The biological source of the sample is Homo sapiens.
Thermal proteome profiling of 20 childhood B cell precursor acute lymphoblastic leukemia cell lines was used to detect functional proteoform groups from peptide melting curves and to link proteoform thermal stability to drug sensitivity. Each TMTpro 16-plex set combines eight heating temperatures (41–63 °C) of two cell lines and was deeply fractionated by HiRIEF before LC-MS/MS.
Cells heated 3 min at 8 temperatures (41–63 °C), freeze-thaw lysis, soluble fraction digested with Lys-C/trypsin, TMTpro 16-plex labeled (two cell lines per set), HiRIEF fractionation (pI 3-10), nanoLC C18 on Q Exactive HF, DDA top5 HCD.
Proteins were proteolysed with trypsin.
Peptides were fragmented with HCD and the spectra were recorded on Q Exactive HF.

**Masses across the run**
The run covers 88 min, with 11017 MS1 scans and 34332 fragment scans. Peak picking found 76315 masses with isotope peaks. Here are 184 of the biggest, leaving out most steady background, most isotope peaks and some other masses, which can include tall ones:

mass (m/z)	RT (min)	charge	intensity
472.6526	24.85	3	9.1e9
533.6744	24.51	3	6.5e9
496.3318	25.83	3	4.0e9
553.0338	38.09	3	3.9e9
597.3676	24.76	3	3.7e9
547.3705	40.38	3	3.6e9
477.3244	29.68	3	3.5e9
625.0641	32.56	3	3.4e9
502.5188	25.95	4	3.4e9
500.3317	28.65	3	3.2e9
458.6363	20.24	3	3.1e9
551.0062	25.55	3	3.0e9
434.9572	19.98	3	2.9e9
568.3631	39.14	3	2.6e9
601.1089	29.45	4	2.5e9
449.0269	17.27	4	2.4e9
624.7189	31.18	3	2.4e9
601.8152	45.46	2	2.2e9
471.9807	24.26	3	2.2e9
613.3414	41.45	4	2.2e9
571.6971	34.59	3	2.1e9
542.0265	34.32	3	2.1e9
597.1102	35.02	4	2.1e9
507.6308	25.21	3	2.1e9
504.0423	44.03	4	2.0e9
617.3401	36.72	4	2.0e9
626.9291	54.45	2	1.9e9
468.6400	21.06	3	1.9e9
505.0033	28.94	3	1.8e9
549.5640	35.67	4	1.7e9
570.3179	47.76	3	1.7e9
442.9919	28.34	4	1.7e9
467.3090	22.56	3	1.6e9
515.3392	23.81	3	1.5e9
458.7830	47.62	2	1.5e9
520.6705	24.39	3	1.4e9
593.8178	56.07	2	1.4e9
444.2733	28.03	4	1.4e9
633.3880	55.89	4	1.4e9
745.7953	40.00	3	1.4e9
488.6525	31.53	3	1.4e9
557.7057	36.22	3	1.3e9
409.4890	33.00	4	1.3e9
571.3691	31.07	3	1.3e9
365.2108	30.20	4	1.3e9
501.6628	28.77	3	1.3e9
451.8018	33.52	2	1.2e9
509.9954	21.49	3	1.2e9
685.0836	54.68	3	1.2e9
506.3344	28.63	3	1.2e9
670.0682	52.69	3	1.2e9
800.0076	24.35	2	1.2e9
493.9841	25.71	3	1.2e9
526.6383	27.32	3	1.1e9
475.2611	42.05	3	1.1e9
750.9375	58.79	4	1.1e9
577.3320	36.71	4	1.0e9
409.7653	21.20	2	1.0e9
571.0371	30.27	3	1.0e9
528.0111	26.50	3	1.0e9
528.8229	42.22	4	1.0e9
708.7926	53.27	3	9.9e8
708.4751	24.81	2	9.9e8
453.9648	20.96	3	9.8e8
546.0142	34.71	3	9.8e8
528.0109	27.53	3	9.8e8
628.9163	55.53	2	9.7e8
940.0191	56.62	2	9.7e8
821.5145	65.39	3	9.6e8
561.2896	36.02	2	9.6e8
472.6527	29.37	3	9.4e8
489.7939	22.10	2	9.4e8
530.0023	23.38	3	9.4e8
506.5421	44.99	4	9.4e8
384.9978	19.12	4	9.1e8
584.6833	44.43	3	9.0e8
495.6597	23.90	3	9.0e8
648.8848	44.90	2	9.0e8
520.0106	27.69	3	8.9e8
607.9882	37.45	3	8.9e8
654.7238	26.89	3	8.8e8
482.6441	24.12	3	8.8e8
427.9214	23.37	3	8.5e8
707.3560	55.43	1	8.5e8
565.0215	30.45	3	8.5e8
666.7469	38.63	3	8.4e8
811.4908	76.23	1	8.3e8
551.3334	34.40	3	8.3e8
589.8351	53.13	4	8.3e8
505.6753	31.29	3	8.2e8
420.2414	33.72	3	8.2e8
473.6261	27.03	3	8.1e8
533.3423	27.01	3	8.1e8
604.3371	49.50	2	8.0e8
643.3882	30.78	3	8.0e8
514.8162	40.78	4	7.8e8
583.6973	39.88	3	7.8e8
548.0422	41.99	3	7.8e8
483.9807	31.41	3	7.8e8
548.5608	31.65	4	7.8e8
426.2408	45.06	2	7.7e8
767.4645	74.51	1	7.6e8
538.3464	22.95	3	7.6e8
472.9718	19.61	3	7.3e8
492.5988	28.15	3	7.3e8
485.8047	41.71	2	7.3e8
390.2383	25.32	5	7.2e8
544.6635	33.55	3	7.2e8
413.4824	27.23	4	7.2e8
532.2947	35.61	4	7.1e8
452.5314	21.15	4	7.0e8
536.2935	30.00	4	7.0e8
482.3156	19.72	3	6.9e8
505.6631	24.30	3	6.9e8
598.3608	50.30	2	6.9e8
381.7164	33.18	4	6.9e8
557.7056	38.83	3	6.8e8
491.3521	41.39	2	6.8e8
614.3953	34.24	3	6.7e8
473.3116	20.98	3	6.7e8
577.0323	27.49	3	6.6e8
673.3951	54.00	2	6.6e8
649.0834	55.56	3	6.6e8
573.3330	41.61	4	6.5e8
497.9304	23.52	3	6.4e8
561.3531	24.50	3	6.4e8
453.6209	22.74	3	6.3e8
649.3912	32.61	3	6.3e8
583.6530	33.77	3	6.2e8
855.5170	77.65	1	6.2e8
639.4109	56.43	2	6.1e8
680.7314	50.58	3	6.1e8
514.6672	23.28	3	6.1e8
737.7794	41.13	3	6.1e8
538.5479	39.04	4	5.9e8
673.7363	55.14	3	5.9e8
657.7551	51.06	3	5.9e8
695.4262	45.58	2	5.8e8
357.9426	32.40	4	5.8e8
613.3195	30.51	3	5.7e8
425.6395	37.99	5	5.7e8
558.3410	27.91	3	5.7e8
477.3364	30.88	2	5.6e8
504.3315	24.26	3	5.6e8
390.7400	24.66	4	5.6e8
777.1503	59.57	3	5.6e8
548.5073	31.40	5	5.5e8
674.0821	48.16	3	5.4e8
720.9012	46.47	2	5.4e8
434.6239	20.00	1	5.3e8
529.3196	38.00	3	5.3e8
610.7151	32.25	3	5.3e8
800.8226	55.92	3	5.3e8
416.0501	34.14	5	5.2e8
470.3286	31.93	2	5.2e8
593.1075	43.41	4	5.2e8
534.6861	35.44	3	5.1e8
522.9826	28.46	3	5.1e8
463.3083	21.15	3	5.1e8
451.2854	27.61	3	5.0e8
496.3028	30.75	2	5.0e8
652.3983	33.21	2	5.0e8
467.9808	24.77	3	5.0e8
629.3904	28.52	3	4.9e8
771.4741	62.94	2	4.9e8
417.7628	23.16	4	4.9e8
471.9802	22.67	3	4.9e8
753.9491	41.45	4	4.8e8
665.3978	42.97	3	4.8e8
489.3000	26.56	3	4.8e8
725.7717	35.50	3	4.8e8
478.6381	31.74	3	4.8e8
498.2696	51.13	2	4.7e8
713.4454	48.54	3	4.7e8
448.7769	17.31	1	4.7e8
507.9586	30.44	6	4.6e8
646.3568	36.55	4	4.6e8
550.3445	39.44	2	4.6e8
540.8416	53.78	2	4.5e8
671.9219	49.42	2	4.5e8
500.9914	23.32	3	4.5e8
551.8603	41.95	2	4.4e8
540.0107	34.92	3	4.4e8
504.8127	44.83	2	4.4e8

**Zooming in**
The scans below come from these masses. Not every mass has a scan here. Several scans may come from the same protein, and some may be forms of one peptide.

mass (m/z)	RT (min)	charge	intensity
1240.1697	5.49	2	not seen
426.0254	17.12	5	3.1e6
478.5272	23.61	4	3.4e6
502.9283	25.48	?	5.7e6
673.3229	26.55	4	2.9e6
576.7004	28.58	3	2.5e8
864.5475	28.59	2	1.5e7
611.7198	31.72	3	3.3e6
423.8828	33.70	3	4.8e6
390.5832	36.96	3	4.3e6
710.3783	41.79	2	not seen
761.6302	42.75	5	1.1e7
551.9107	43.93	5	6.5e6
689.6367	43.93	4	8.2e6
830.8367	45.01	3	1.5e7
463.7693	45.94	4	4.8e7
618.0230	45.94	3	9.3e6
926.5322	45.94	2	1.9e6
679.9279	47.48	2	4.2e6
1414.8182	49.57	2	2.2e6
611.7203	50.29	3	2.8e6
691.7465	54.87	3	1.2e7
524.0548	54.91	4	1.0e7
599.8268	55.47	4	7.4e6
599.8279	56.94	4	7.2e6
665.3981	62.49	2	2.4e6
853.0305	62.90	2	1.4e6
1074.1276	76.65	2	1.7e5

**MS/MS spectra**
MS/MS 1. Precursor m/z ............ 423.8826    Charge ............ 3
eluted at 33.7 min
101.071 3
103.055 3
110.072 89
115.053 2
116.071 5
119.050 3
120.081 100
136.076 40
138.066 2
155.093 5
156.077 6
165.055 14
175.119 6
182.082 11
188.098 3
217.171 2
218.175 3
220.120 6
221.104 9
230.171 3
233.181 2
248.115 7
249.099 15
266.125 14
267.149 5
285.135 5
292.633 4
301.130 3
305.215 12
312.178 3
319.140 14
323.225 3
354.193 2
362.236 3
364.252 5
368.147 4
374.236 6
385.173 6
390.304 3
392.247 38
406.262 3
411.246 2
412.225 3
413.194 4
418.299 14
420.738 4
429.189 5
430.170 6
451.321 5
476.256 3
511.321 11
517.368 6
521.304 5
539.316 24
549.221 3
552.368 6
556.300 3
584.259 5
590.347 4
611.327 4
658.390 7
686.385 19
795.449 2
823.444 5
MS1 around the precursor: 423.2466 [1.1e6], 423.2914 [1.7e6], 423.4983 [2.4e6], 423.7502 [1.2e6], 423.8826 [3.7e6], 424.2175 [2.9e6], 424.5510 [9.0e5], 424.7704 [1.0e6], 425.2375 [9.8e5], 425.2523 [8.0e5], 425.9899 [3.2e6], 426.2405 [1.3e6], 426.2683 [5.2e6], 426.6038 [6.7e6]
First choice: (+304.21)-SFFHQHY
Est. probability: 99%
Source protein: Large proline-rich protein BAG6 (BAG6, P46379)
Marked peaks: 101.071 = Imm-Q | 110.072 = Imm-H | 120.081 = Imm-F | 136.076 = Imm-Y | 182.082 = y1 | 266.125 = internal-HQ | 285.135 = internal-FH | 292.633 = y4^2+ | 301.130 = y2-H2O | 305.215 = tag ion | 319.140 = y2 | 364.252 = a1 | 392.247 = b1 | 412.225 = b4^2+ | 413.194 = internal-FHQ | 429.189 = y3-H2O | 430.170 = y3-NH3 | 476.256 = b5^2+ | 511.321 = a2 | 521.304 = b2-H2O | 539.316 = b2 | 584.259 = y4 | 658.390 = a3 | 686.385 = b3 | 795.449 = a4 | 823.444 = b4

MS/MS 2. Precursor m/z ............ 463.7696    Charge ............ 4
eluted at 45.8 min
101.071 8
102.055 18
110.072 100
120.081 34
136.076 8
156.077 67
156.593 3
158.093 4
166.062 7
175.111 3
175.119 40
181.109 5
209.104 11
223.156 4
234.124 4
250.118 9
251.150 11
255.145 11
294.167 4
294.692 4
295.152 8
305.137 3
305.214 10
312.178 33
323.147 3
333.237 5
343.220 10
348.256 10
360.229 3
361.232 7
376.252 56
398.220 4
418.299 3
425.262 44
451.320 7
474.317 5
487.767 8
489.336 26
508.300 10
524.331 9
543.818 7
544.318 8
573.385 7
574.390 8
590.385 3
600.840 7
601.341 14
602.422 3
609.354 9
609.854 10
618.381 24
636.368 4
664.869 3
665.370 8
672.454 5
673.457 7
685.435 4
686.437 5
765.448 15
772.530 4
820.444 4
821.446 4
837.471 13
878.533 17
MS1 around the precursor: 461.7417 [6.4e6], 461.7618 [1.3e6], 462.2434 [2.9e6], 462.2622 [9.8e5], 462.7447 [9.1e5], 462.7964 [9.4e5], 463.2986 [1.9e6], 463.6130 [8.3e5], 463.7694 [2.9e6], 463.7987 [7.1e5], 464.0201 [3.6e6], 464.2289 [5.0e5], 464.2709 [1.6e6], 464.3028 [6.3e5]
First choice: (+304.21)-ALEFLHANQVIHR
Est. probability: 99%
Source protein: Serine/threonine-protein kinase PAK 2 (PAK2, Q13177)
Marked peaks: 101.071 = Imm-Q | 102.055 = Imm-E | 110.072 = Imm-H | 120.081 = Imm-F | 156.593 = y2^2+ | 158.093 = y1-NH3 | 175.119 = y1 | 181.109 = internal-HA-CO | 209.104 = internal-HA | 223.156 = internal-LH-CO | 251.150 = internal-LH | 294.167 = y2-H2O | 295.152 = y2-NH3 | 305.214 = tag ion | 312.178 = y2 | 323.147 = internal-HAN | 348.256 = a1 | 376.252 = b1 | 398.220 = internal-FLH | 425.262 = y3 | 487.767 = y8^2+ | 489.336 = b2 | 508.300 = b6^2+ | 524.331 = y4 | 543.818 = b7^2+ | 544.318 = b7^2+ iso1 | 590.385 = a3 | 600.840 = b8^2+ | 618.381 = b3 | 664.869 = b9^2+ | 765.448 = b4 | 820.444 = y7-NH3 | 837.471 = y7 | 878.533 = b5

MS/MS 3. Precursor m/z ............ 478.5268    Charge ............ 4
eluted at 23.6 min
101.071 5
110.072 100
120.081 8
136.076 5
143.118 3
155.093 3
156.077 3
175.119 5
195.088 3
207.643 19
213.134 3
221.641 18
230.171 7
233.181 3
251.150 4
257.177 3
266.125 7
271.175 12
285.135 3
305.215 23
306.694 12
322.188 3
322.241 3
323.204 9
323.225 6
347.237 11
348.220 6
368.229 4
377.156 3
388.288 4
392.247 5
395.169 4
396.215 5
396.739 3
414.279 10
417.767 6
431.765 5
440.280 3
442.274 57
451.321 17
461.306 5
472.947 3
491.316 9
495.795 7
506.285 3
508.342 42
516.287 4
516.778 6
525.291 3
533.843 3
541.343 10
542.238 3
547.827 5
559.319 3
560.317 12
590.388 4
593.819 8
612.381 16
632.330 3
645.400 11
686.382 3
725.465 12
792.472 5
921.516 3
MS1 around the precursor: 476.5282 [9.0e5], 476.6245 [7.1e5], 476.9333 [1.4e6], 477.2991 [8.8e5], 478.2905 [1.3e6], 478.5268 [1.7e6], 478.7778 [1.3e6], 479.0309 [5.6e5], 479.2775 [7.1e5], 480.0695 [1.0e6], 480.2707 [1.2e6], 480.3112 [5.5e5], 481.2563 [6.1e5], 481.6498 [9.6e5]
First choice: (+304.21)-HVALHQEFHGK(+304.21)
Est. probability: 99%
Source protein: Protein FMC1 homolog (FMC1, Q96HJ9)
Marked peaks: 101.071 = Imm-Q | 110.072 = Imm-H | 120.081 = Imm-F | 195.088 = internal-HG | 221.641 = b1^2+ | 251.150 = internal-LH | 266.125 = internal-HQ | 271.175 = b2^2+ | 285.135 = internal-FH | 305.215 = tag ion | 306.694 = b3^2+ | 322.188 = internal-ALH | 323.204 = y3^2+ | 377.156 = internal-HQE-H2O | 395.169 = internal-HQE | 396.215 = y7^3+ | 396.739 = y4^2+ | 414.279 = a1 | 431.765 = b5^2+ | 442.274 = b1 | 451.321 = y1 | 491.316 = y2-NH3 | 495.795 = b6^2+ | 508.342 = y2 | 516.287 = y6-H2O^2+ | 516.778 = y6-NH3^2+ | 525.291 = y6^2+ | 541.343 = b2 | 542.238 = internal-HQEF | 560.317 = b7^2+ | 593.819 = y7^2+ | 612.381 = b3 | 645.400 = y3 | 725.465 = b4 | 792.472 = y4 | 921.516 = y5

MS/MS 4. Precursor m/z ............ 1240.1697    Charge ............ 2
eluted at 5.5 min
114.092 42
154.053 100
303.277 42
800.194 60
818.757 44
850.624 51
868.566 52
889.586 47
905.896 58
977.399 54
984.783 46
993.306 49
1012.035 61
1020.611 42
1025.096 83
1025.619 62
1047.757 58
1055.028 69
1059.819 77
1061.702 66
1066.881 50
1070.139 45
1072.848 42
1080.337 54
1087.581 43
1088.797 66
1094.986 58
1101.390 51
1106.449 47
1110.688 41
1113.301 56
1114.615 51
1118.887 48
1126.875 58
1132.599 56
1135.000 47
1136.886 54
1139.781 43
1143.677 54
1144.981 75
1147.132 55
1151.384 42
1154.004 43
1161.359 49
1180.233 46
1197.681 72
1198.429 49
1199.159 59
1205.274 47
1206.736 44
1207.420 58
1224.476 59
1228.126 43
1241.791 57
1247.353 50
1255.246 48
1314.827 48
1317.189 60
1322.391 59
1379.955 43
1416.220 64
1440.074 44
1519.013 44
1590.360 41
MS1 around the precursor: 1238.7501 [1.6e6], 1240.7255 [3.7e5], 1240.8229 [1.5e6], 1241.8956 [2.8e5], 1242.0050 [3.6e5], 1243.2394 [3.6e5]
First choice: unidentified

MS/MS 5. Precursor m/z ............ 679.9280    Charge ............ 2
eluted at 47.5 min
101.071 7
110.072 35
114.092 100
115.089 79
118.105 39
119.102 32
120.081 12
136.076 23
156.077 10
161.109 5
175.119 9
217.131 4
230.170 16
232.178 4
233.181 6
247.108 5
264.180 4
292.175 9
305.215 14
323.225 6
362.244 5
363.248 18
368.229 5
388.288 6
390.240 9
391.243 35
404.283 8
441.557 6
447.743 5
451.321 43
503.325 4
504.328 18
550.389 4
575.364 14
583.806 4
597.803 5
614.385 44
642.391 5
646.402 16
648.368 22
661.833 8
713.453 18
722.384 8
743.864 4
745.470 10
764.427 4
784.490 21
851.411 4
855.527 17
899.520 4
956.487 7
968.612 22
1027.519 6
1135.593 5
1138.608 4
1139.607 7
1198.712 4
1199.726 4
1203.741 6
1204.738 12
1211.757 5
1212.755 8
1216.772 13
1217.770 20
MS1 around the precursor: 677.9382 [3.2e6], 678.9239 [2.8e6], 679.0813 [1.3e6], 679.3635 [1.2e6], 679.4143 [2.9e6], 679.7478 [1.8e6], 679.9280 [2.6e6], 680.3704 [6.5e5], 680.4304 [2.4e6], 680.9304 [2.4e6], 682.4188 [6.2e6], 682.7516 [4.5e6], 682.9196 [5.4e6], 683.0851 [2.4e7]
First choice: none found

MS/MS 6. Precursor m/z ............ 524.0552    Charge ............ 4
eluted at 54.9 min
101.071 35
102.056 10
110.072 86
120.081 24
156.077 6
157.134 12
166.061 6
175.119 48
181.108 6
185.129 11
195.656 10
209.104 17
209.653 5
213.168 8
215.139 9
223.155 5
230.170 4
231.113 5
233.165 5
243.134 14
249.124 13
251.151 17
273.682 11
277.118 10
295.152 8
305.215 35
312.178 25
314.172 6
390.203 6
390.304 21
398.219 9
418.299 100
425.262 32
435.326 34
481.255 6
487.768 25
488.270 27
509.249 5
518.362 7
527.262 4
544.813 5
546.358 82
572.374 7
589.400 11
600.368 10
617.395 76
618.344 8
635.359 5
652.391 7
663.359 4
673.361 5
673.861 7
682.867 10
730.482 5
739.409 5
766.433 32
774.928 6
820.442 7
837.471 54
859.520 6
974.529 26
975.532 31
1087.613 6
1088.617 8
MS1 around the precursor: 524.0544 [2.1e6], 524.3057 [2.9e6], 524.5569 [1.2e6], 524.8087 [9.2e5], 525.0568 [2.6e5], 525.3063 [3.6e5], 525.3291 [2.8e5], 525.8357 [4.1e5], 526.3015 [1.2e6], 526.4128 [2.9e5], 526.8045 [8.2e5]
Compared with scan 2, this peptide measures about 241.14 Da heavier. The peaks in common include that scan's y1, y2, y3, y7 and y8^2+. Shifted by that mass: that scan's b1 to 617.395 (b3 here), b2 to 730.482 (b4 here), b3 to 859.520 (b5 here).
First choice: (+304.21)-LQALEFLHANQVIHR
Est. probability: 99%
Source protein: Serine/threonine-protein kinase PAK 2 (PAK2, Q13177)
Marked peaks: 101.071 = Imm-Q | 102.056 = Imm-E | 110.072 = Imm-H | 120.081 = Imm-F | 157.134 = internal-AL-CO | 175.119 = y1 | 181.108 = internal-HA-CO | 185.129 = internal-AL | 209.104 = internal-HA | 215.139 = internal-LE-CO | 223.155 = internal-LH-CO | 243.134 = internal-LE | 249.124 = internal-EF-CO | 251.151 = internal-LH | 277.118 = internal-EF | 295.152 = y2-NH3 | 305.215 = tag ion | 312.178 = y2 | 314.172 = internal-ALE | 390.203 = internal-LEF | 390.304 = a1 | 398.219 = internal-FLH | 418.299 = b1 | 425.262 = y3 | 487.768 = y8^2+ | 488.270 = y8^2+ iso1 | 518.362 = a2 | 527.262 = internal-EFLH | 546.358 = b2 | 589.400 = a3 | 600.368 = b3-NH3 | 617.395 = b3 | 635.359 = y5-NH3 | 652.391 = y5 | 673.361 = y11-H2O^2+ | 673.861 = y11-H2O^2+ iso1 | 730.482 = b4 | 766.433 = y6 | 820.442 = y7-NH3 | 837.471 = y7 | 859.520 = b5 | 974.529 = y8 | 975.532 = y8 iso1 | 1087.613 = y9 | 1088.617 = y9 iso1

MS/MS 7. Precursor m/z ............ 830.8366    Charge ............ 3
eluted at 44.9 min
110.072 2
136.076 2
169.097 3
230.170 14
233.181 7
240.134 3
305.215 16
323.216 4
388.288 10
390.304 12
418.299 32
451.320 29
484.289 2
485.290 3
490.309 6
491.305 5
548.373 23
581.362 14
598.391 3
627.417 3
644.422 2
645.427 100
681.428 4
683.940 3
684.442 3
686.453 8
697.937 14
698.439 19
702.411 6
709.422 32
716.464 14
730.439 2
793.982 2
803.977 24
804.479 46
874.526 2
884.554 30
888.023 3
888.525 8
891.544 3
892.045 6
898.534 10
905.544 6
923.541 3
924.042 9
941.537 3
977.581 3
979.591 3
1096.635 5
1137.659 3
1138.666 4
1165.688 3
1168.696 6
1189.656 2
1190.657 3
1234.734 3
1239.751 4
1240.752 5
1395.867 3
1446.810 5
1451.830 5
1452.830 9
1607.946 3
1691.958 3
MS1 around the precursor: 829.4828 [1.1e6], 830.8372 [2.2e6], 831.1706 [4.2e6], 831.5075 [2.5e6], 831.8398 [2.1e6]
First choice: (+304.21)-IYQPVGK(+304.21)PDPAAPPK(+304.21)
Est. probability: 99%
Source protein: Focal adhesion kinase 1 (PTK2, Q05397)
Marked peaks: 136.076 = Imm-Y | 169.097 = internal-PA | 240.134 = internal-PAA | 305.215 = tag ion | 323.216 = y3^2+ | 390.304 = a1 | 418.299 = b1 | 451.320 = y1 | 548.373 = y2 | 581.362 = b2 | 627.417 = y3-H2O | 645.427 = y3 | 681.428 = a3 | 686.453 = internal-PVGK(+304.21) | 697.937 = b7^2+ | 698.439 = b7^2+ iso1 | 702.411 = internal-GK(+304.21)PD | 709.422 = b3 | 716.464 = y4 | 803.977 = b9^2+ | 804.479 = b9^2+ iso1 | 884.554 = y6 | 888.023 = b11^2+ | 888.525 = b5-NH3 | 891.544 = y12^2+ | 892.045 = y12^2+ iso1 | 898.534 = internal-PVGK(+304.21)PD | 905.544 = b5 | 923.541 = b12^2+ | 1096.635 = y8

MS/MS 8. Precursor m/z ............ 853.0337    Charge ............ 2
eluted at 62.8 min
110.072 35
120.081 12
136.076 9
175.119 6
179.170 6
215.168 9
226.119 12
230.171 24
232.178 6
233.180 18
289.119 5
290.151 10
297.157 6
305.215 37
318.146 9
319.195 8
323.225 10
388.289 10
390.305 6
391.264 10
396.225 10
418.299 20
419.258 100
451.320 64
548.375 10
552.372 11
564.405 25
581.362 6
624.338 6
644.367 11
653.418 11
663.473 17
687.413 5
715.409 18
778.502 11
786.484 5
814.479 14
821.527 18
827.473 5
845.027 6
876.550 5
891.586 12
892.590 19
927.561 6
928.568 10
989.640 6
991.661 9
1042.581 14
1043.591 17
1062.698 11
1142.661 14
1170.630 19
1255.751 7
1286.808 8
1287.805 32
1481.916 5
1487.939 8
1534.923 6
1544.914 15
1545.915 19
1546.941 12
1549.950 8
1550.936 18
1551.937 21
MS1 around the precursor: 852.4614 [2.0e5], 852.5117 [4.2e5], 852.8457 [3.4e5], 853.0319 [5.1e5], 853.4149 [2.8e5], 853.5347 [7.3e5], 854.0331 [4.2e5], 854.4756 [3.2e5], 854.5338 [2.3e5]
First choice: (+304.21)-NPQAVLDVLK(+304.21)
Est. probability: 99%
Source protein: Serine/threonine-protein kinase PAK 2 (PAK2, Q13177) (or a close relative)
Marked peaks: 297.157 = internal-PQA | 305.215 = tag ion | 391.264 = a1 | 396.225 = internal-PQAV | 419.258 = b1 | 451.320 = y1 | 564.405 = y2 | 624.338 = internal-PQAVLD | 644.367 = b3 | 663.473 = y3 | 687.413 = a4 | 715.409 = b4 | 778.502 = y4 | 786.484 = a5 | 814.479 = b5 | 891.586 = y5 | 927.561 = b6 | 1042.581 = b7 | 1043.591 = b7 iso1 | 1286.808 = y9

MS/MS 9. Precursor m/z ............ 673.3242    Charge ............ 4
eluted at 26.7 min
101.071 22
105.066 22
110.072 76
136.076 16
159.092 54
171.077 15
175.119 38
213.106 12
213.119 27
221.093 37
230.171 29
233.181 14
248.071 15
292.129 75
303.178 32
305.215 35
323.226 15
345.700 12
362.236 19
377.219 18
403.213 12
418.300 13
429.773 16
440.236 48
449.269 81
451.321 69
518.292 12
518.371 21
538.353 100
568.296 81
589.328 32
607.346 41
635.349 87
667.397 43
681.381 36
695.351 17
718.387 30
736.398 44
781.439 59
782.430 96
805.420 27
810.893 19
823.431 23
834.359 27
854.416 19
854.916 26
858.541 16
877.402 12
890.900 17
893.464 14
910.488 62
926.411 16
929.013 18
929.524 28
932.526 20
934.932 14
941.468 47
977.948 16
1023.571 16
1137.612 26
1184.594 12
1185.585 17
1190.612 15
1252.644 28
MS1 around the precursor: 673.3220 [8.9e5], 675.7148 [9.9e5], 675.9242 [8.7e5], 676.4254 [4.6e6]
First choice: (+304.21)-GSWTSC(+57.02)SSGSHDNIQTIQHQR
Est. probability: 99%
Source protein: Rap guanine nucleotide exchange factor 2 (RAPGEF2, Q9Y4G8)
Marked peaks: 101.071 = Imm-Q | 110.072 = Imm-H | 159.092 = Imm-W | 175.119 = y1 | 248.071 = internal-SC(+57.02) | 303.178 = y2 | 305.215 = tag ion | 362.236 = b1 | 440.236 = y3 | 449.269 = b2 | 568.296 = y4 | 607.346 = a3 | 635.349 = b3 | 681.381 = y5 | 695.351 = y11^2+ | 718.387 = b4-H2O | 736.398 = b4 | 782.430 = y6 | 805.420 = b5-H2O | 810.893 = y14^2+ | 823.431 = b5 | 834.359 = b13^2+ | 854.416 = y15^2+ | 854.916 = y15^2+ iso1 | 890.900 = b14^2+ | 893.464 = y7-NH3 | 910.488 = y7 | 977.948 = y17^2+ | 1023.571 = y8 | 1137.612 = y9 | 1252.644 = y10

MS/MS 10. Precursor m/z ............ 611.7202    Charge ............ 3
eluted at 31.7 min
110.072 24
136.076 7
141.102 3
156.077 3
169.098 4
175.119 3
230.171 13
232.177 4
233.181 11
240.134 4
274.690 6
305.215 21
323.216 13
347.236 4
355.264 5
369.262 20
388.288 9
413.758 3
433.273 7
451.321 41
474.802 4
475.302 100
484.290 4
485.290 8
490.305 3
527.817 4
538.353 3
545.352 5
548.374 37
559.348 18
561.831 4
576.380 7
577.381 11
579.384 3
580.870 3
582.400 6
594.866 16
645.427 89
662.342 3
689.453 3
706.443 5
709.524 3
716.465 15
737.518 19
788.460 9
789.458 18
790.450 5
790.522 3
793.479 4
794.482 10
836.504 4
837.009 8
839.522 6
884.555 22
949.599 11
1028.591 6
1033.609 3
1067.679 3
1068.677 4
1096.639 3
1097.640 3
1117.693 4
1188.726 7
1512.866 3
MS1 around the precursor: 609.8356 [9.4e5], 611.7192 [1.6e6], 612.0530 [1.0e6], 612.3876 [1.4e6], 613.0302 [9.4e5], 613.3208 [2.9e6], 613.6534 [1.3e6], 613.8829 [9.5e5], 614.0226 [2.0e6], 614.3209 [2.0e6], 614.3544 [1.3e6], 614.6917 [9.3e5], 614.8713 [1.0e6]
Compared with scan 7, the neutral mass is about 657.35 Da lighter. Recurring here: that scan's y1, y2, y3, y3^2+, y4, y6 and y8. Moved by the same mass, divided by the ion's charge: scan 7's b7^2+ to 369.262 (b1^2+ here), b9^2+ to 475.302 (b3^2+ here), b11^2+ to 559.348 (b5^2+ here), b12^2+ to 594.866 (b6^2+ here).
First choice: (+304.21)-K(+304.21)PDPAAPPK(+304.21)
Est. probability: 99%
Source protein: Focal adhesion kinase 1 (PTK2, Q05397)
Marked peaks: 141.102 = internal-PA-CO | 169.098 = internal-PA | 240.134 = internal-PAA | 274.690 = y2^2+ | 305.215 = tag ion | 323.216 = y3^2+ | 369.262 = b1^2+ | 451.321 = y1 | 475.302 = b3^2+ | 548.374 = y2 | 559.348 = b5^2+ | 594.866 = b6^2+ | 645.427 = y3 | 709.524 = a1 | 716.465 = y4 | 737.518 = b1 | 884.555 = y6 | 949.599 = b3 | 1096.639 = y8 | 1097.640 = y8 iso1 | 1117.693 = b5 | 1188.726 = b6

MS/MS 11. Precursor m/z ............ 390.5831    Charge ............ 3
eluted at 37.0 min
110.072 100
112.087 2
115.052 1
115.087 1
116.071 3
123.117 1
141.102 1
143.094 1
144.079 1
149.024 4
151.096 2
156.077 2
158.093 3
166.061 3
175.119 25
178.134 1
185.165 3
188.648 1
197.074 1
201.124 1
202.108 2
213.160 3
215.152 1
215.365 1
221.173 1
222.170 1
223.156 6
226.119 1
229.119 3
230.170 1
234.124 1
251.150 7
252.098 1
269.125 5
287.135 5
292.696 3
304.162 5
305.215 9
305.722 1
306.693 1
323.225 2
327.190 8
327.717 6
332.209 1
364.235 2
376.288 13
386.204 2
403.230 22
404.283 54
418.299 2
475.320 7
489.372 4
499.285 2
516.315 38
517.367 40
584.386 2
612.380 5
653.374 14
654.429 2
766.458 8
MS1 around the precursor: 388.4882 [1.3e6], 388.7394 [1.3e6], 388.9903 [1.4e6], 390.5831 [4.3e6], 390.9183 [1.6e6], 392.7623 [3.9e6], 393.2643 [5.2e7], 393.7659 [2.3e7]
First choice: (+304.21)-VIHLVER
Est. probability: 99%
Source protein: Large proline-rich protein BAG6 (BAG6, P46379)
Marked peaks: 110.072 = Imm-H | 112.087 = Imm-R-NH3 | 158.093 = y1-NH3 | 175.119 = y1 | 185.165 = internal-LV-CO | 201.124 = internal-VE-CO | 213.160 = internal-LV | 223.156 = internal-IH-CO | 229.119 = internal-VE | 251.150 = internal-IH | 287.135 = y2-NH3 | 304.162 = y2 | 305.215 = tag ion | 327.190 = y5^2+ | 327.717 = b3^2+ | 364.235 = internal-IHL | 376.288 = a1 | 386.204 = y3-NH3 | 403.230 = y3 | 404.283 = b1 | 489.372 = a2 | 499.285 = y4-NH3 | 516.315 = y4 | 517.367 = b2 | 653.374 = y5 | 654.429 = b3 | 766.458 = y6

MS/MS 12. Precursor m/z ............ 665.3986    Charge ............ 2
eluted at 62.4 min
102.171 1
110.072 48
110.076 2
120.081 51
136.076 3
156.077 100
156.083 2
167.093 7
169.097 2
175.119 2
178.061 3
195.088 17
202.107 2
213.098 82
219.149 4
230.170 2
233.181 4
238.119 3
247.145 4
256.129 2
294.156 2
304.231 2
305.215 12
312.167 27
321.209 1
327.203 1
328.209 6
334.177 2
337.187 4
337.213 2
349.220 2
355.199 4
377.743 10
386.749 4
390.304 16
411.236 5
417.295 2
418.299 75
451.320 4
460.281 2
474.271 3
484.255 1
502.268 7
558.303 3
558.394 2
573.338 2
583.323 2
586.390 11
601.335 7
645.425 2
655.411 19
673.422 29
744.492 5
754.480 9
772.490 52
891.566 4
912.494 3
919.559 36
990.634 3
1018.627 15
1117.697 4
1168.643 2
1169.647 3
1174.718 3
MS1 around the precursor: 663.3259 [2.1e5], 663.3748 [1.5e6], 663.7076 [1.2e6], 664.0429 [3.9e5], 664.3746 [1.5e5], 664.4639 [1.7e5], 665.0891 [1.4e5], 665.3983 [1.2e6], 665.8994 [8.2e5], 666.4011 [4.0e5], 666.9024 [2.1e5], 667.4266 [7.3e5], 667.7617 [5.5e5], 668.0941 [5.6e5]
First choice: (+304.21)-LPASVFVVGH
Est. probability: 99%
Source protein: Protein DOP1B (DOP1B, Q9Y3R5)
Marked peaks: 110.072 = Imm-H | 120.081 = Imm-F | 156.077 = y1 | 169.097 = internal-PA | 195.088 = y2-H2O | 213.098 = y2 | 219.149 = internal-VF-CO | 238.119 = internal-PAS-H2O | 247.145 = internal-VF | 256.129 = internal-PAS | 294.156 = y3-H2O | 305.215 = tag ion | 312.167 = y3 | 334.177 = internal-SVF | 355.199 = internal-PASV | 390.304 = a1 | 411.236 = y4 | 418.299 = b1 | 502.268 = internal-PASVF | 558.303 = y5 | 558.394 = a3 | 586.390 = b3 | 601.335 = internal-PASVFV | 645.425 = a4 | 655.411 = b4-H2O | 673.422 = b4 | 744.492 = a5 | 754.480 = b5-H2O | 772.490 = b5 | 891.566 = a6 | 912.494 = y9 | 919.559 = b6 | 990.634 = a7 | 1018.627 = b7 | 1117.697 = b8 | 1174.718 = b9

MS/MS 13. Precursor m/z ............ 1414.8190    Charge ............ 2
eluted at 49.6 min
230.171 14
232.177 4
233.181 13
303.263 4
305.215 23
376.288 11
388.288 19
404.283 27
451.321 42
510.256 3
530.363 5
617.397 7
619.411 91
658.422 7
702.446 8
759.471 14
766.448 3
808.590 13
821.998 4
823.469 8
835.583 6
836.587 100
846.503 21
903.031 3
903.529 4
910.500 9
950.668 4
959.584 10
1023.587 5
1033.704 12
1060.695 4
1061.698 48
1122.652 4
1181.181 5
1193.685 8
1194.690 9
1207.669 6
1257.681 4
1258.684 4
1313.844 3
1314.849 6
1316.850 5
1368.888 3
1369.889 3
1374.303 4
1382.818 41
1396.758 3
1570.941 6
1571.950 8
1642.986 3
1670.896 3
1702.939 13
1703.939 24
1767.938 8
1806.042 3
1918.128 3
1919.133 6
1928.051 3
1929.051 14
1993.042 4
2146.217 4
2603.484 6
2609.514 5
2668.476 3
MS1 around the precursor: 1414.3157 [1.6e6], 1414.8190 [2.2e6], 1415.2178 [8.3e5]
First choice: (+304.21)-VK(+304.21)PQPPLSDAYLSGM(+15.99)PAK(+304.21) picked at isotope +1
Est. probability: 99%
Source protein: Large proline-rich protein BAG6 (BAG6, P46379)
Marked peaks: 305.215 = tag ion | 376.288 = a1 | 404.283 = b1 | 451.321 = y1 | 510.256 = internal-PPLSD | 530.363 = internal-K(+304.21)P | 619.411 = y3 | 658.422 = internal-K(+304.21)PQ | 702.446 = y4-CH4SO | 759.471 = y5-CH4SO | 766.448 = y4 | 808.590 = a2 | 823.469 = y5 | 836.587 = b2 | 846.503 = y6-CH4SO | 903.031 = b11^2+ | 903.529 = b11^2+ iso1 | 910.500 = y6 | 959.584 = y7-CH4SO | 1023.587 = y7 | 1033.704 = a4 | 1061.698 = b4 | 1122.652 = y8-CH4SO | 1193.685 = y9-CH4SO | 1194.690 = y9-CH4SO iso1 | 1257.681 = y9 | 1258.684 = y9 iso1 | 1368.888 = b7 | 1369.889 = b7 iso1 | 1570.941 = b9 | 1571.950 = b9 iso1 | 1702.939 = y14-CH4SO | 1703.939 = y14-CH4SO iso1 | 1918.128 = b12 | 1919.133 = b12 iso1 | 1928.051 = y16-CH4SO | 1929.051 = y16-CH4SO iso1

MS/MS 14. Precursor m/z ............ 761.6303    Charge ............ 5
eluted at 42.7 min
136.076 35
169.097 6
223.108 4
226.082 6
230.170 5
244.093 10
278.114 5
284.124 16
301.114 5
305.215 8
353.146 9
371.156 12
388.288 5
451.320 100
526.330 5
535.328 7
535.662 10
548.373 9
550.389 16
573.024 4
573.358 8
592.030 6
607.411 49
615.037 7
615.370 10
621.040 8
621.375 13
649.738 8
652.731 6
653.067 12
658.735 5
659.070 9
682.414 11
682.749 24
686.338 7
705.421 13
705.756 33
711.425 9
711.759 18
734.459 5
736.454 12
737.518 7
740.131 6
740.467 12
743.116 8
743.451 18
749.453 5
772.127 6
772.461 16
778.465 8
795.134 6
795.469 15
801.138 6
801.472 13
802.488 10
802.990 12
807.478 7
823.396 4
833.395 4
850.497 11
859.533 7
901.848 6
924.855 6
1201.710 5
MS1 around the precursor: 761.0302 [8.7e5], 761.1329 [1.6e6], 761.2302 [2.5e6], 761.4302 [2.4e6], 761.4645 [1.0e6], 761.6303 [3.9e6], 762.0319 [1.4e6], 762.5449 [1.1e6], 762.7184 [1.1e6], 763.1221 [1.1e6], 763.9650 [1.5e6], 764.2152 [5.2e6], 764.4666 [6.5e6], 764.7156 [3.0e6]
First choice: (+304.21)-K(+304.21)PPRPGAPGHLGSLASLSSPADSYNEGVK(+304.21) picked at isotope +2
Est. probability: 90%
Source protein: Focal adhesion kinase 1 (PTK2, Q05397)
Marked peaks: 136.076 = Imm-Y | 284.124 = internal-PAD | 301.114 = internal-NEG | 305.215 = tag ion | 371.156 = internal-SPAD | 451.320 = y1 | 535.328 = b10^3+ | 535.662 = b10^3+ iso1 | 550.389 = y2 | 573.024 = b11^3+ | 573.358 = b11^3+ iso1 | 592.030 = b12^3+ | 607.411 = y3 | 621.040 = b13^3+ | 621.375 = b13^3+ iso1 | 658.735 = b14^3+ | 659.070 = b14^3+ iso1 | 682.414 = b15^3+ | 682.749 = b15^3+ iso1 | 711.425 = b16^3+ | 711.759 = b16^3+ iso1 | 736.454 = y4 | 737.518 = b1 | 802.488 = b10^2+ | 802.990 = b10^2+ iso1 | 850.497 = y5

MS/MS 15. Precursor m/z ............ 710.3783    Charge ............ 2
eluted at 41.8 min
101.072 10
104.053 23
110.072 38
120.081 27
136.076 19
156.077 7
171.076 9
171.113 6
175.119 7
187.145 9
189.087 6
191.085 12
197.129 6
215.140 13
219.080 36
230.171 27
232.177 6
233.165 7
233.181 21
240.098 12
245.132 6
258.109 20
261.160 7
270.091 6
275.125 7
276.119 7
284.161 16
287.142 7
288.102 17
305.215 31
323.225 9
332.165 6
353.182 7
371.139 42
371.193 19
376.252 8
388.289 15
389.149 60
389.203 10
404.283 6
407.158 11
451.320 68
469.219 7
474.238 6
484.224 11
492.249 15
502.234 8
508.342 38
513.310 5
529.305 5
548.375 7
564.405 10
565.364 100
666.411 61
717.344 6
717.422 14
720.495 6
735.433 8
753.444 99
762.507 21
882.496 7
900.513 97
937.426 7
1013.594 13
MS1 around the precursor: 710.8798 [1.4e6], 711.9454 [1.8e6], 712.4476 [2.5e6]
First choice: MSSTIFSTGGK(+304.21)
Est. probability: 99%
Source protein: Serine/threonine-protein kinase PAK 2 (PAK2, Q13177)
Marked peaks: 104.053 = Imm-M | 120.081 = Imm-F | 171.076 = internal-ST-H2O | 187.145 = internal-TI-CO | 189.087 = internal-ST | 191.085 = a2 | 197.129 = internal-TI-H2O | 215.140 = internal-TI | 219.080 = b2 | 233.165 = internal-IF-CO | 258.109 = internal-SST-H2O | 261.160 = internal-IF | 276.119 = internal-SST | 288.102 = b3-H2O | 305.215 = tag ion | 389.149 = b4-H2O | 389.203 = internal-SSTI | 407.158 = b4 | 451.320 = y1 | 502.234 = b5-H2O | 508.342 = y2 | 565.364 = y3 | 666.411 = y4 | 735.433 = y5-H2O | 753.444 = y5 | 882.496 = y6-H2O | 900.513 = y6 | 1013.594 = y7

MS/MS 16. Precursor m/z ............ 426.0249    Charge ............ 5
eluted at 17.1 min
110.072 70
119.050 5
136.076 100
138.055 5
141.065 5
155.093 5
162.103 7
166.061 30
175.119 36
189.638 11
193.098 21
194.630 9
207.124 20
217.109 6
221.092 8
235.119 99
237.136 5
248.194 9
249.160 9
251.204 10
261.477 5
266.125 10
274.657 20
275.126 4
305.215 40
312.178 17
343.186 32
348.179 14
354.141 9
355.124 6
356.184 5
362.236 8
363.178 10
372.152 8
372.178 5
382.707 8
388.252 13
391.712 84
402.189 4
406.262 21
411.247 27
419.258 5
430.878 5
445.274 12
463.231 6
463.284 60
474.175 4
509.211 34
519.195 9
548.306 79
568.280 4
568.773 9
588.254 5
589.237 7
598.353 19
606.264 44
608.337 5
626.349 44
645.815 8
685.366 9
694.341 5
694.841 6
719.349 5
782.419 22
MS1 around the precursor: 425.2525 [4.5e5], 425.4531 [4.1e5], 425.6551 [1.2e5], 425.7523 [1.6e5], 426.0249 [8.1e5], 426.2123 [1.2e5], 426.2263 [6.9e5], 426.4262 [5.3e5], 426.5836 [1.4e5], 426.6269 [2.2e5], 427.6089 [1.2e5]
First choice: (+304.21)-TGYLPHQQDPHHVHR
Est. probability: 99%
Source protein: DmX-like protein 1 (DMXL1, Q9Y485)
Marked peaks: 110.072 = Imm-H | 136.076 = Imm-Y | 175.119 = y1 | 193.098 = internal-GY-CO | 207.124 = internal-PH-CO | 221.092 = internal-GY | 235.119 = internal-PH | 237.136 = internal-HV | 261.477 = y6^3+ | 266.125 = internal-HQ | 274.657 = y4^2+ | 275.126 = internal-HH | 305.215 = tag ion | 312.178 = y2 | 343.186 = y5^2+ | 363.178 = internal-PHQ | 372.152 = internal-QQD | 372.178 = internal-PHH | 391.712 = y6^2+ | 406.262 = b1 | 411.247 = y3 | 430.878 = y10^3+ | 445.274 = b2-H2O | 463.231 = y11^3+ | 463.284 = b2 | 509.211 = internal-HQQD | 548.306 = y4 | 568.280 = y9-H2O^2+ | 568.773 = y9-NH3^2+ | 598.353 = a3 | 606.264 = internal-PHQQD | 608.337 = b3-H2O | 626.349 = b3 | 645.815 = y10^2+ | 685.366 = y5 | 694.341 = y11^2+ | 694.841 = y11^2+ iso1 | 782.419 = y6

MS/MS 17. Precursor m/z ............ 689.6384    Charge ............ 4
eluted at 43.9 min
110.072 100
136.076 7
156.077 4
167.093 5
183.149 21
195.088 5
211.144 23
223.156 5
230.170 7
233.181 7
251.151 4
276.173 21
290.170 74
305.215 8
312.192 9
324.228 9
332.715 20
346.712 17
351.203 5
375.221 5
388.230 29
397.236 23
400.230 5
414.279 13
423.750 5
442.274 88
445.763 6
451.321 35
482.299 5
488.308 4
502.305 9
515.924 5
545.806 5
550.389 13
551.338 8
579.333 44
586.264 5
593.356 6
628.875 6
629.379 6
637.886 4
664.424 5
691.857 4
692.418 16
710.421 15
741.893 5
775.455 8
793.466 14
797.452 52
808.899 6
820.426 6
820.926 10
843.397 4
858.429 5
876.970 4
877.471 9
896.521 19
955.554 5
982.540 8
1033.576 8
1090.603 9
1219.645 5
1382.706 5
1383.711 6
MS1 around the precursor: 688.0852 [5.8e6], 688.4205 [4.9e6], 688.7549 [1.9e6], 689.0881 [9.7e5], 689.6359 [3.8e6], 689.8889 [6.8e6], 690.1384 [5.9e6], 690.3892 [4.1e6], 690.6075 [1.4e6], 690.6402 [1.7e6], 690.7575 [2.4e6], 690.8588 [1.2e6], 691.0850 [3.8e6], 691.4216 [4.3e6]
First choice: (+304.21)-HHITPLLSAVYEGHVSC(+57.02)VK(+304.21)
Est. probability: 99%
Source protein: Myotrophin (MTPN, P58546)
Marked peaks: 110.072 = Imm-H | 136.076 = Imm-Y | 167.093 = internal-GH-CO | 183.149 = internal-PL-CO | 195.088 = internal-GH | 211.144 = internal-PL | 223.156 = internal-HI-CO | 251.151 = internal-HI | 290.170 = b2^2+ | 305.215 = tag ion | 312.192 = internal-ITP | 324.228 = internal-PLL | 346.712 = b3^2+ | 388.230 = b4-H2O^2+ | 397.236 = b4^2+ | 414.279 = a1 | 442.274 = b1 | 445.763 = b5^2+ | 451.321 = y1 | 482.299 = internal-PLLSA | 502.305 = b6^2+ | 545.806 = y7^2+ | 550.389 = y2 | 551.338 = a2 | 579.333 = b2 | 593.356 = b8-H2O^2+ | 628.875 = b9-H2O^2+ | 629.379 = b9-H2O^2+ iso1 | 637.886 = b9^2+ | 664.424 = a3 | 691.857 = y9^2+ | 692.418 = b3 | 710.421 = y3 | 775.455 = b4-H2O | 793.466 = b4 | 797.452 = y4 | 820.426 = y12^2+ | 820.926 = y12^2+ iso1 | 876.970 = y13^2+ | 877.471 = y13^2+ iso1 | 896.521 = y5 | 1033.576 = y6 | 1090.603 = y7 | 1219.645 = y8 | 1382.706 = y9 | 1383.711 = y9 iso1

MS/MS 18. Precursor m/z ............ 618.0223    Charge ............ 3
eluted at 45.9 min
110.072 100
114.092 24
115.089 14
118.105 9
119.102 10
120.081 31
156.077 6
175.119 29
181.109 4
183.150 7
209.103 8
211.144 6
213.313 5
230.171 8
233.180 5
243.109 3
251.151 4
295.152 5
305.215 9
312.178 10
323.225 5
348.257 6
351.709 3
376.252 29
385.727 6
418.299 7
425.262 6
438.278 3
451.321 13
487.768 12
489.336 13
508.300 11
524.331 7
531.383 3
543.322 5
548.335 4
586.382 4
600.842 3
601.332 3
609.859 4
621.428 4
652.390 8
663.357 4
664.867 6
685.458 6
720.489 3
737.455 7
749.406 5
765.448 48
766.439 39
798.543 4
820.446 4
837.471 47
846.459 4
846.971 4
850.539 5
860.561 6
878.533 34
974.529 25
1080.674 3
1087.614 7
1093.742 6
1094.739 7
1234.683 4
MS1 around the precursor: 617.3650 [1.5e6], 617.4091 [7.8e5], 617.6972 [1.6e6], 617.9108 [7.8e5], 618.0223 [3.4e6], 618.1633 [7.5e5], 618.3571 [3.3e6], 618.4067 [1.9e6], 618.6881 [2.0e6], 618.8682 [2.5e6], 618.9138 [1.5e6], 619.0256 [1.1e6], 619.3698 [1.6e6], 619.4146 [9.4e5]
Same neutral mass as scan 2, in a different charge state and at about the same time. The peaks in common include that scan's b8^2+, b9^2+, y1, y2, y3, y4, y7 and y8^2+.
First choice: (+304.21)-ALEFLHANQVIHR
Est. probability: 99%
Source protein: Serine/threonine-protein kinase PAK 2 (PAK2, Q13177)
Marked peaks: 110.072 = Imm-H | 120.081 = Imm-F | 175.119 = y1 | 181.109 = internal-HA-CO | 209.103 = internal-HA | 243.109 = internal-NQ | 251.151 = internal-LH | 295.152 = y2-NH3 | 305.215 = tag ion | 312.178 = y2 | 348.257 = a1 | 376.252 = b1 | 425.262 = y3 | 487.768 = y8^2+ | 489.336 = b2 | 508.300 = b6^2+ | 524.331 = y4 | 600.842 = b8^2+ | 652.390 = y5 | 664.867 = b9^2+ | 737.455 = a4 | 749.406 = y6-NH3 | 765.448 = b4 | 766.439 = y6 | 820.446 = y7-NH3 | 837.471 = y7 | 850.539 = a5 | 878.533 = b5 | 974.529 = y8 | 1087.614 = y9 | 1234.683 = y10

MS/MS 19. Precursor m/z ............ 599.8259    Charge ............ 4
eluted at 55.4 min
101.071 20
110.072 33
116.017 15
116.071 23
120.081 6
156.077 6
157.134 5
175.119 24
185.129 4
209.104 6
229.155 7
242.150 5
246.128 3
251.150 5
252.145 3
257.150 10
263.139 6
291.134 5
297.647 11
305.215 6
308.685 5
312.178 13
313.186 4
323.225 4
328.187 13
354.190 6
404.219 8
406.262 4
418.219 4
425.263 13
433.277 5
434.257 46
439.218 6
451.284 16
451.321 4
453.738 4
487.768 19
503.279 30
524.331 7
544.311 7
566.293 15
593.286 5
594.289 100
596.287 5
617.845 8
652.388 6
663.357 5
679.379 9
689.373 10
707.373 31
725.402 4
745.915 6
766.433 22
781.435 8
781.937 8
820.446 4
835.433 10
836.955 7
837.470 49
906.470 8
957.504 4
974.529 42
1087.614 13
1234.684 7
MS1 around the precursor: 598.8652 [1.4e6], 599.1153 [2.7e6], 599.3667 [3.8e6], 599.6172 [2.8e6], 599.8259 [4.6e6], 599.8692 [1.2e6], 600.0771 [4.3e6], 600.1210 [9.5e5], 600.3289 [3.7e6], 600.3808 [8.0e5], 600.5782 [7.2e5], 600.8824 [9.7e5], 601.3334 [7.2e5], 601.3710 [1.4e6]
Compared with scan 6, this peptide measures about 303.08 Da heavier. Recurring here: scan 6's y2, y3, y5, y6, y7, y8, y8^2+ and y9.
First choice: (+304.21)-EC(+57.02)LQALE(+14.02)FLHANQVIHR
Est. probability: 90%
Source protein: Serine/threonine-protein kinase PAK 2 (PAK2, Q13177)
Marked peaks: 101.071 = Imm-Q | 110.072 = Imm-H | 120.081 = Imm-F | 157.134 = internal-AL-CO | 175.119 = y1 | 185.129 = internal-AL | 209.104 = internal-HA | 229.155 = internal-LE(+14.02)-CO | 242.150 = internal-LQ | 251.150 = internal-LH | 257.150 = internal-LE(+14.02) | 263.139 = internal-E(+14.02)F-CO | 291.134 = internal-E(+14.02)F | 305.215 = tag ion | 312.178 = y2 | 313.186 = internal-LQA | 328.187 = internal-ALE(+14.02) | 404.219 = internal-LE(+14.02)F | 406.262 = a1 | 425.263 = y3 | 434.257 = b1 | 487.768 = y8^2+ | 524.331 = y4 | 544.311 = y9^2+ | 566.293 = a2 | 594.289 = b2 | 617.845 = y10^2+ | 652.388 = y5 | 679.379 = a3 | 689.373 = y11^2+ | 707.373 = b3 | 745.915 = y12^2+ | 766.433 = y6 | 781.435 = y13^2+ | 781.937 = y13^2+ iso1 | 820.446 = y7-NH3 | 835.433 = b4 | 836.955 = y14-NH3^2+ | 837.470 = y7 | 906.470 = b5 | 957.504 = y8-NH3 | 974.529 = y8 | 1087.614 = y9 | 1234.684 = y10

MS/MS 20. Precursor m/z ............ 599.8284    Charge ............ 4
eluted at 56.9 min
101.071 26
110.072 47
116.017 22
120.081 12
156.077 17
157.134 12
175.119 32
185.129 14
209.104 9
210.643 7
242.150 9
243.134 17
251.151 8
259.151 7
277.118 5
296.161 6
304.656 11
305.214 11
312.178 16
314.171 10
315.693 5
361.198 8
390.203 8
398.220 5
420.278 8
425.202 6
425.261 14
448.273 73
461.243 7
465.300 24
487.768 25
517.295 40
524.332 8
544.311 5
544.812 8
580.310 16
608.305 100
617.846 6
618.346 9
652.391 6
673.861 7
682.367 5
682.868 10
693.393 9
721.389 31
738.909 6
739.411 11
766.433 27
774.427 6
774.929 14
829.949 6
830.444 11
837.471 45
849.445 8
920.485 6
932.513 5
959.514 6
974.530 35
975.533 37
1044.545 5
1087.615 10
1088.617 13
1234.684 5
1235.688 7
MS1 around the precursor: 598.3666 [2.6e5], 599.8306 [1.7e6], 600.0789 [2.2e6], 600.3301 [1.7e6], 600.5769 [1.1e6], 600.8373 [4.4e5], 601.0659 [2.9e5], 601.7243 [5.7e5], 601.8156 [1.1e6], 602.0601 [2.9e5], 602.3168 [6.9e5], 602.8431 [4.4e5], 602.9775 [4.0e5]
The same precursor as scan 19. A modification may sit on another residue here, which would move the fragments between the two sites. Shared peaks include that scan's y6, y7, y8, y8^2+, y9, y9^2+, y10 and y10^2+.
First choice: (+304.21)-E(+14.02)C(+57.02)LQALEFLHANQVIHR
Est. probability: 90%
Source protein: Serine/threonine-protein kinase PAK 2 (PAK2, Q13177)
Marked peaks: 101.071 = Imm-Q | 110.072 = Imm-H | 120.081 = Imm-F | 157.134 = internal-AL-CO | 175.119 = y1 | 185.129 = internal-AL | 209.104 = internal-HA | 242.150 = internal-LQ | 243.134 = internal-LE | 251.151 = internal-LH | 277.118 = internal-EF | 296.161 = internal-ALE-H2O | 305.214 = tag ion | 312.178 = y2 | 314.171 = internal-ALE | 390.203 = internal-LEF | 398.220 = internal-FLH | 420.278 = a1 | 425.261 = y3 | 448.273 = b1 | 461.243 = internal-ALEF | 487.768 = y8^2+ | 524.332 = y4 | 544.311 = y9^2+ | 580.310 = a2 | 608.305 = b2 | 617.846 = y10^2+ | 618.346 = y10^2+ iso1 | 652.391 = y5 | 682.367 = y11^2+ | 693.393 = a3 | 721.389 = b3 | 738.909 = y12^2+ | 766.433 = y6 | 774.427 = y13^2+ | 829.949 = y14-NH3^2+ | 830.444 = y14-NH3^2+ iso1 | 837.471 = y7 | 849.445 = b4 | 920.485 = b5 | 974.530 = y8 | 975.533 = y8 iso1 | 1087.615 = y9 | 1088.617 = y9 iso1 | 1234.684 = y10 | 1235.688 = y10 iso1

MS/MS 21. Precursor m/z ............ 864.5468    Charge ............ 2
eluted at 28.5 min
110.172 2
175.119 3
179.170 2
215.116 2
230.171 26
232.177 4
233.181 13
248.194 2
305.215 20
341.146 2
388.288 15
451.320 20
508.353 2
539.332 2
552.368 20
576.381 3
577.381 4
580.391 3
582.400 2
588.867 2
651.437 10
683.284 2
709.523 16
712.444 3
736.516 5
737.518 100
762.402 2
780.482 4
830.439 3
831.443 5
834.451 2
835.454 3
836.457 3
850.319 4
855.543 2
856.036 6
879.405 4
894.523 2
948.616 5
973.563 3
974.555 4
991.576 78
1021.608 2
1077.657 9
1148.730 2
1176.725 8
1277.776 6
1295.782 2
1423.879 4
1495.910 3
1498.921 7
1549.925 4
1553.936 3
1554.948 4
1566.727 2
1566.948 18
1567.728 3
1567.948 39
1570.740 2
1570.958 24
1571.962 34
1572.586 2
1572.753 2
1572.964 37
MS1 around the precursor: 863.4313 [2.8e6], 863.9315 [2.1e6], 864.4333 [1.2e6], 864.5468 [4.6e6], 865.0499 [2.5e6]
First choice: (+304.21)-K(+304.21)PNEVTK(+304.21)
Est. probability: 99%
Source protein: Monocarboxylate transporter 1 (SLC16A1, P53985)
Marked peaks: 305.215 = tag ion | 341.146 = internal-PNE | 451.320 = y1 | 539.332 = b4^2+ | 552.368 = y2 | 588.867 = b5^2+ | 651.437 = y3 | 709.523 = a1 | 737.518 = b1 | 780.482 = y4 | 855.543 = precursor-H2O^2+ | 856.036 = precursor-NH3^2+ | 894.523 = y5 | 948.616 = b3 | 973.563 = y6-H2O | 974.555 = y6-NH3 | 991.576 = y6 | 1077.657 = b4 | 1148.730 = a5 | 1176.725 = b5 | 1277.776 = b6

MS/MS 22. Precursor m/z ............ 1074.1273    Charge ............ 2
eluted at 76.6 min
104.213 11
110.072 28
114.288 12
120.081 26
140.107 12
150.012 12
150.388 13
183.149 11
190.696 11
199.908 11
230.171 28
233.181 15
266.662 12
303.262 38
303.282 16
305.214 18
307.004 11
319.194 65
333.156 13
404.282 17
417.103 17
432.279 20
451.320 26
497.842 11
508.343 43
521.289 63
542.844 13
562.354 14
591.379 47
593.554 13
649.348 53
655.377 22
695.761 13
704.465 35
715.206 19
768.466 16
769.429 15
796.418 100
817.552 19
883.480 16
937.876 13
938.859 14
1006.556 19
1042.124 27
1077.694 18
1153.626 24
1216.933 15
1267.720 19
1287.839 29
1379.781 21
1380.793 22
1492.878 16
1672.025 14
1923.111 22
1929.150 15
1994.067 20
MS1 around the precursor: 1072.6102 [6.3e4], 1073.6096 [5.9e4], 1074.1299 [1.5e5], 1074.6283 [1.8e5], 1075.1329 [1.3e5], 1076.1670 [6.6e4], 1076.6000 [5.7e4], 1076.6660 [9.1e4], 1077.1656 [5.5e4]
First choice: (+304.21)-TDQFPLFLIIM(+15.99)GK(+304.21)
Est. probability: 99%
Source protein: FAS-associated factor 1 (FAF1, Q9UNN5)
Marked peaks: 120.081 = Imm-F | 305.214 = tag ion | 451.320 = y1 | 508.343 = y2 | 521.289 = b2 | 591.379 = y3-CH4SO | 649.348 = b3 | 655.377 = y3 | 704.465 = y4-CH4SO | 768.466 = y4 | 796.418 = b4 | 817.552 = y5-CH4SO | 1006.556 = b6 | 1042.124 = precursor-CH4SO^2+ | 1153.626 = b7 | 1287.839 = y9-CH4SO | 1379.781 = b9 | 1380.793 = b9 iso1 | 1492.878 = b10

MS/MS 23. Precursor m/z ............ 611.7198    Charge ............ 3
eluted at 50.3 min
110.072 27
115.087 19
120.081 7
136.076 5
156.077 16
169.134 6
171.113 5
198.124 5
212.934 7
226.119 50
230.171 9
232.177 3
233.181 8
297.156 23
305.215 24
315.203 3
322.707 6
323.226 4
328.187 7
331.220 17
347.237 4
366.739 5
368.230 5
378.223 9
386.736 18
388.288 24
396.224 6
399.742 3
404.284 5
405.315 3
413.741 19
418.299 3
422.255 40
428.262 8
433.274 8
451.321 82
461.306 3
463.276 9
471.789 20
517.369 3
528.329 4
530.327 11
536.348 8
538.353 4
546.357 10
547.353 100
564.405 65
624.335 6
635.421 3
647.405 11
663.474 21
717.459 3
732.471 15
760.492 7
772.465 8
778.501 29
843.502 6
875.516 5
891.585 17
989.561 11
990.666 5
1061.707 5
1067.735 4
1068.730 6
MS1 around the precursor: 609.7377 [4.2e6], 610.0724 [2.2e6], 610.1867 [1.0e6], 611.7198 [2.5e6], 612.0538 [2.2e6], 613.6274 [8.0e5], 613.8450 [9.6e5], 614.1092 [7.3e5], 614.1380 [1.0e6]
Compared with scan 8, this peptide measures about 128.08 Da heavier. The peaks in common include that scan's y1, y2, y3, y4 and y5. Shifted by that mass: scan 8's b1 to 547.353 (b2 here), b3 to 772.465 (b4 here), b4 to 843.502 (b5 here).
First choice: K(+304.21)NPQAVLDVLK(+304.21)
Est. probability: 80%
Runners-up: (+304.21)-KNPQAVLDVLK(+304.21) (15%)
Source protein: Serine/threonine-protein kinase PAK 2 (PAK2, Q13177) (or a close relative)
Marked peaks for the leading candidate: 171.113 = internal-AV | 198.124 = internal-PQ-CO | 226.119 = internal-PQ | 297.156 = internal-PQA | 305.215 = tag ion | 322.707 = b3^2+ | 328.187 = internal-VLD | 378.223 = b4-NH3^2+ | 386.736 = b4^2+ | 396.224 = internal-PQAV | 405.315 = a1 | 413.741 = b5-NH3^2+ | 422.255 = b5^2+ | 451.321 = y1 | 463.276 = b6-NH3^2+ | 471.789 = b6^2+ | 528.329 = b7^2+ | 530.327 = b2-NH3 | 547.353 = b2 | 564.405 = y2 | 624.335 = internal-PQAVLD | 663.474 = y3 | 760.492 = y4-H2O | 772.465 = b4 | 778.501 = y4 | 843.502 = b5 | 891.585 = y5

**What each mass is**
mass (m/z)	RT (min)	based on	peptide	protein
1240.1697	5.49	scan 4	unlabelled	-
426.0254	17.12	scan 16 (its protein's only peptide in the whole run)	(+304.21)-TGYLPHQQDPHHVHR	DMXL1 (rests on one peptide)
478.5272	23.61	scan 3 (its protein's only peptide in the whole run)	(+304.21)-HVALHQEFHGK(+304.21)	FMC1 (rests on one peptide)
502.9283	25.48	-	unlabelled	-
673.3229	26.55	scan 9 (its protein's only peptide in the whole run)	(+304.21)-GSWTSC(+57.02)SSGSHDNIQTIQHQR	RAPGEF2 (rests on one peptide)
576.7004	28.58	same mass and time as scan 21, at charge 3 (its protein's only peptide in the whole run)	(+304.21)-K(+304.21)PNEVTK(+304.21)	SLC16A1 (rests on one peptide)
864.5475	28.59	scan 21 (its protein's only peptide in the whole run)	(+304.21)-K(+304.21)PNEVTK(+304.21)	SLC16A1 (rests on one peptide)
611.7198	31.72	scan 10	(+304.21)-K(+304.21)PDPAAPPK(+304.21)	PTK2
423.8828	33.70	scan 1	(+304.21)-SFFHQHY	BAG6
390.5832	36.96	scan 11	(+304.21)-VIHLVER	BAG6
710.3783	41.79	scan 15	MSSTIFSTGGK(+304.21)	PAK2
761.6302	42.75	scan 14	(+304.21)-K(+304.21)PPRPGAPGHLGSLASLSSPADSYNEGVK(+304.21) picked at isotope +2	PTK2
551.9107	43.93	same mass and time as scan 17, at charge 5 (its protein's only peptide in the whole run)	(+304.21)-HHITPLLSAVYEGHVSC(+57.02)VK(+304.21)	MTPN (rests on one peptide)
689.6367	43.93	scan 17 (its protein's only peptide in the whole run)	(+304.21)-HHITPLLSAVYEGHVSC(+57.02)VK(+304.21)	MTPN (rests on one peptide)
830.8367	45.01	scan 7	(+304.21)-IYQPVGK(+304.21)PDPAAPPK(+304.21)	PTK2
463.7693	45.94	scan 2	(+304.21)-ALEFLHANQVIHR	PAK2
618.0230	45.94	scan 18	(+304.21)-ALEFLHANQVIHR	PAK2
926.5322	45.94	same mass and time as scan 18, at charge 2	(+304.21)-ALEFLHANQVIHR	PAK2
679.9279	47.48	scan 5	unlabelled	-
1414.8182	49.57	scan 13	(+304.21)-VK(+304.21)PQPPLSDAYLSGM(+15.99)PAK(+304.21) picked at isotope +1	BAG6
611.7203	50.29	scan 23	K(+304.21)NPQAVLDVLK(+304.21) (site uncertain)	PAK2 (or a close relative)
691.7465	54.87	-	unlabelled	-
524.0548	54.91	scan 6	(+304.21)-LQALEFLHANQVIHR	PAK2
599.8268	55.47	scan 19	(+304.21)-EC(+57.02)LQALE(+14.02)FLHANQVIHR	PAK2
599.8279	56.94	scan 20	(+304.21)-E(+14.02)C(+57.02)LQALEFLHANQVIHR	PAK2
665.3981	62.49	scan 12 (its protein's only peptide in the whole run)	(+304.21)-LPASVFVVGH	DOP1B (rests on one peptide)
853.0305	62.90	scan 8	(+304.21)-NPQAVLDVLK(+304.21)	PAK2 (or a close relative)
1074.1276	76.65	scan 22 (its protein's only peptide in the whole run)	(+304.21)-TDQFPLFLIIM(+15.99)GK(+304.21)	FAF1 (rests on one peptide)

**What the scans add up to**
- Scans 1, 11 and 13: 3 peptides of Large proline-rich protein BAG6 (BAG6, P46379). These scans cover residues 81-87, 787-793 and 1032-1049 of its 1132 residues.
- Scans 2, 6, 8, 15, 18, 19, 20 and 23: 6 peptides of Serine/threonine-protein kinase PAK 2 (PAK2, Q13177). These scans cover residues 18-28, 118-128 and 351-367 of its 524 residues. 2 of the peptides could also come from a close relative.
- Scans 7, 10 and 14: 3 peptides of Focal adhesion kinase 1 (PTK2, Q05397). These scans cover residues 860-903 of its 1052 residues.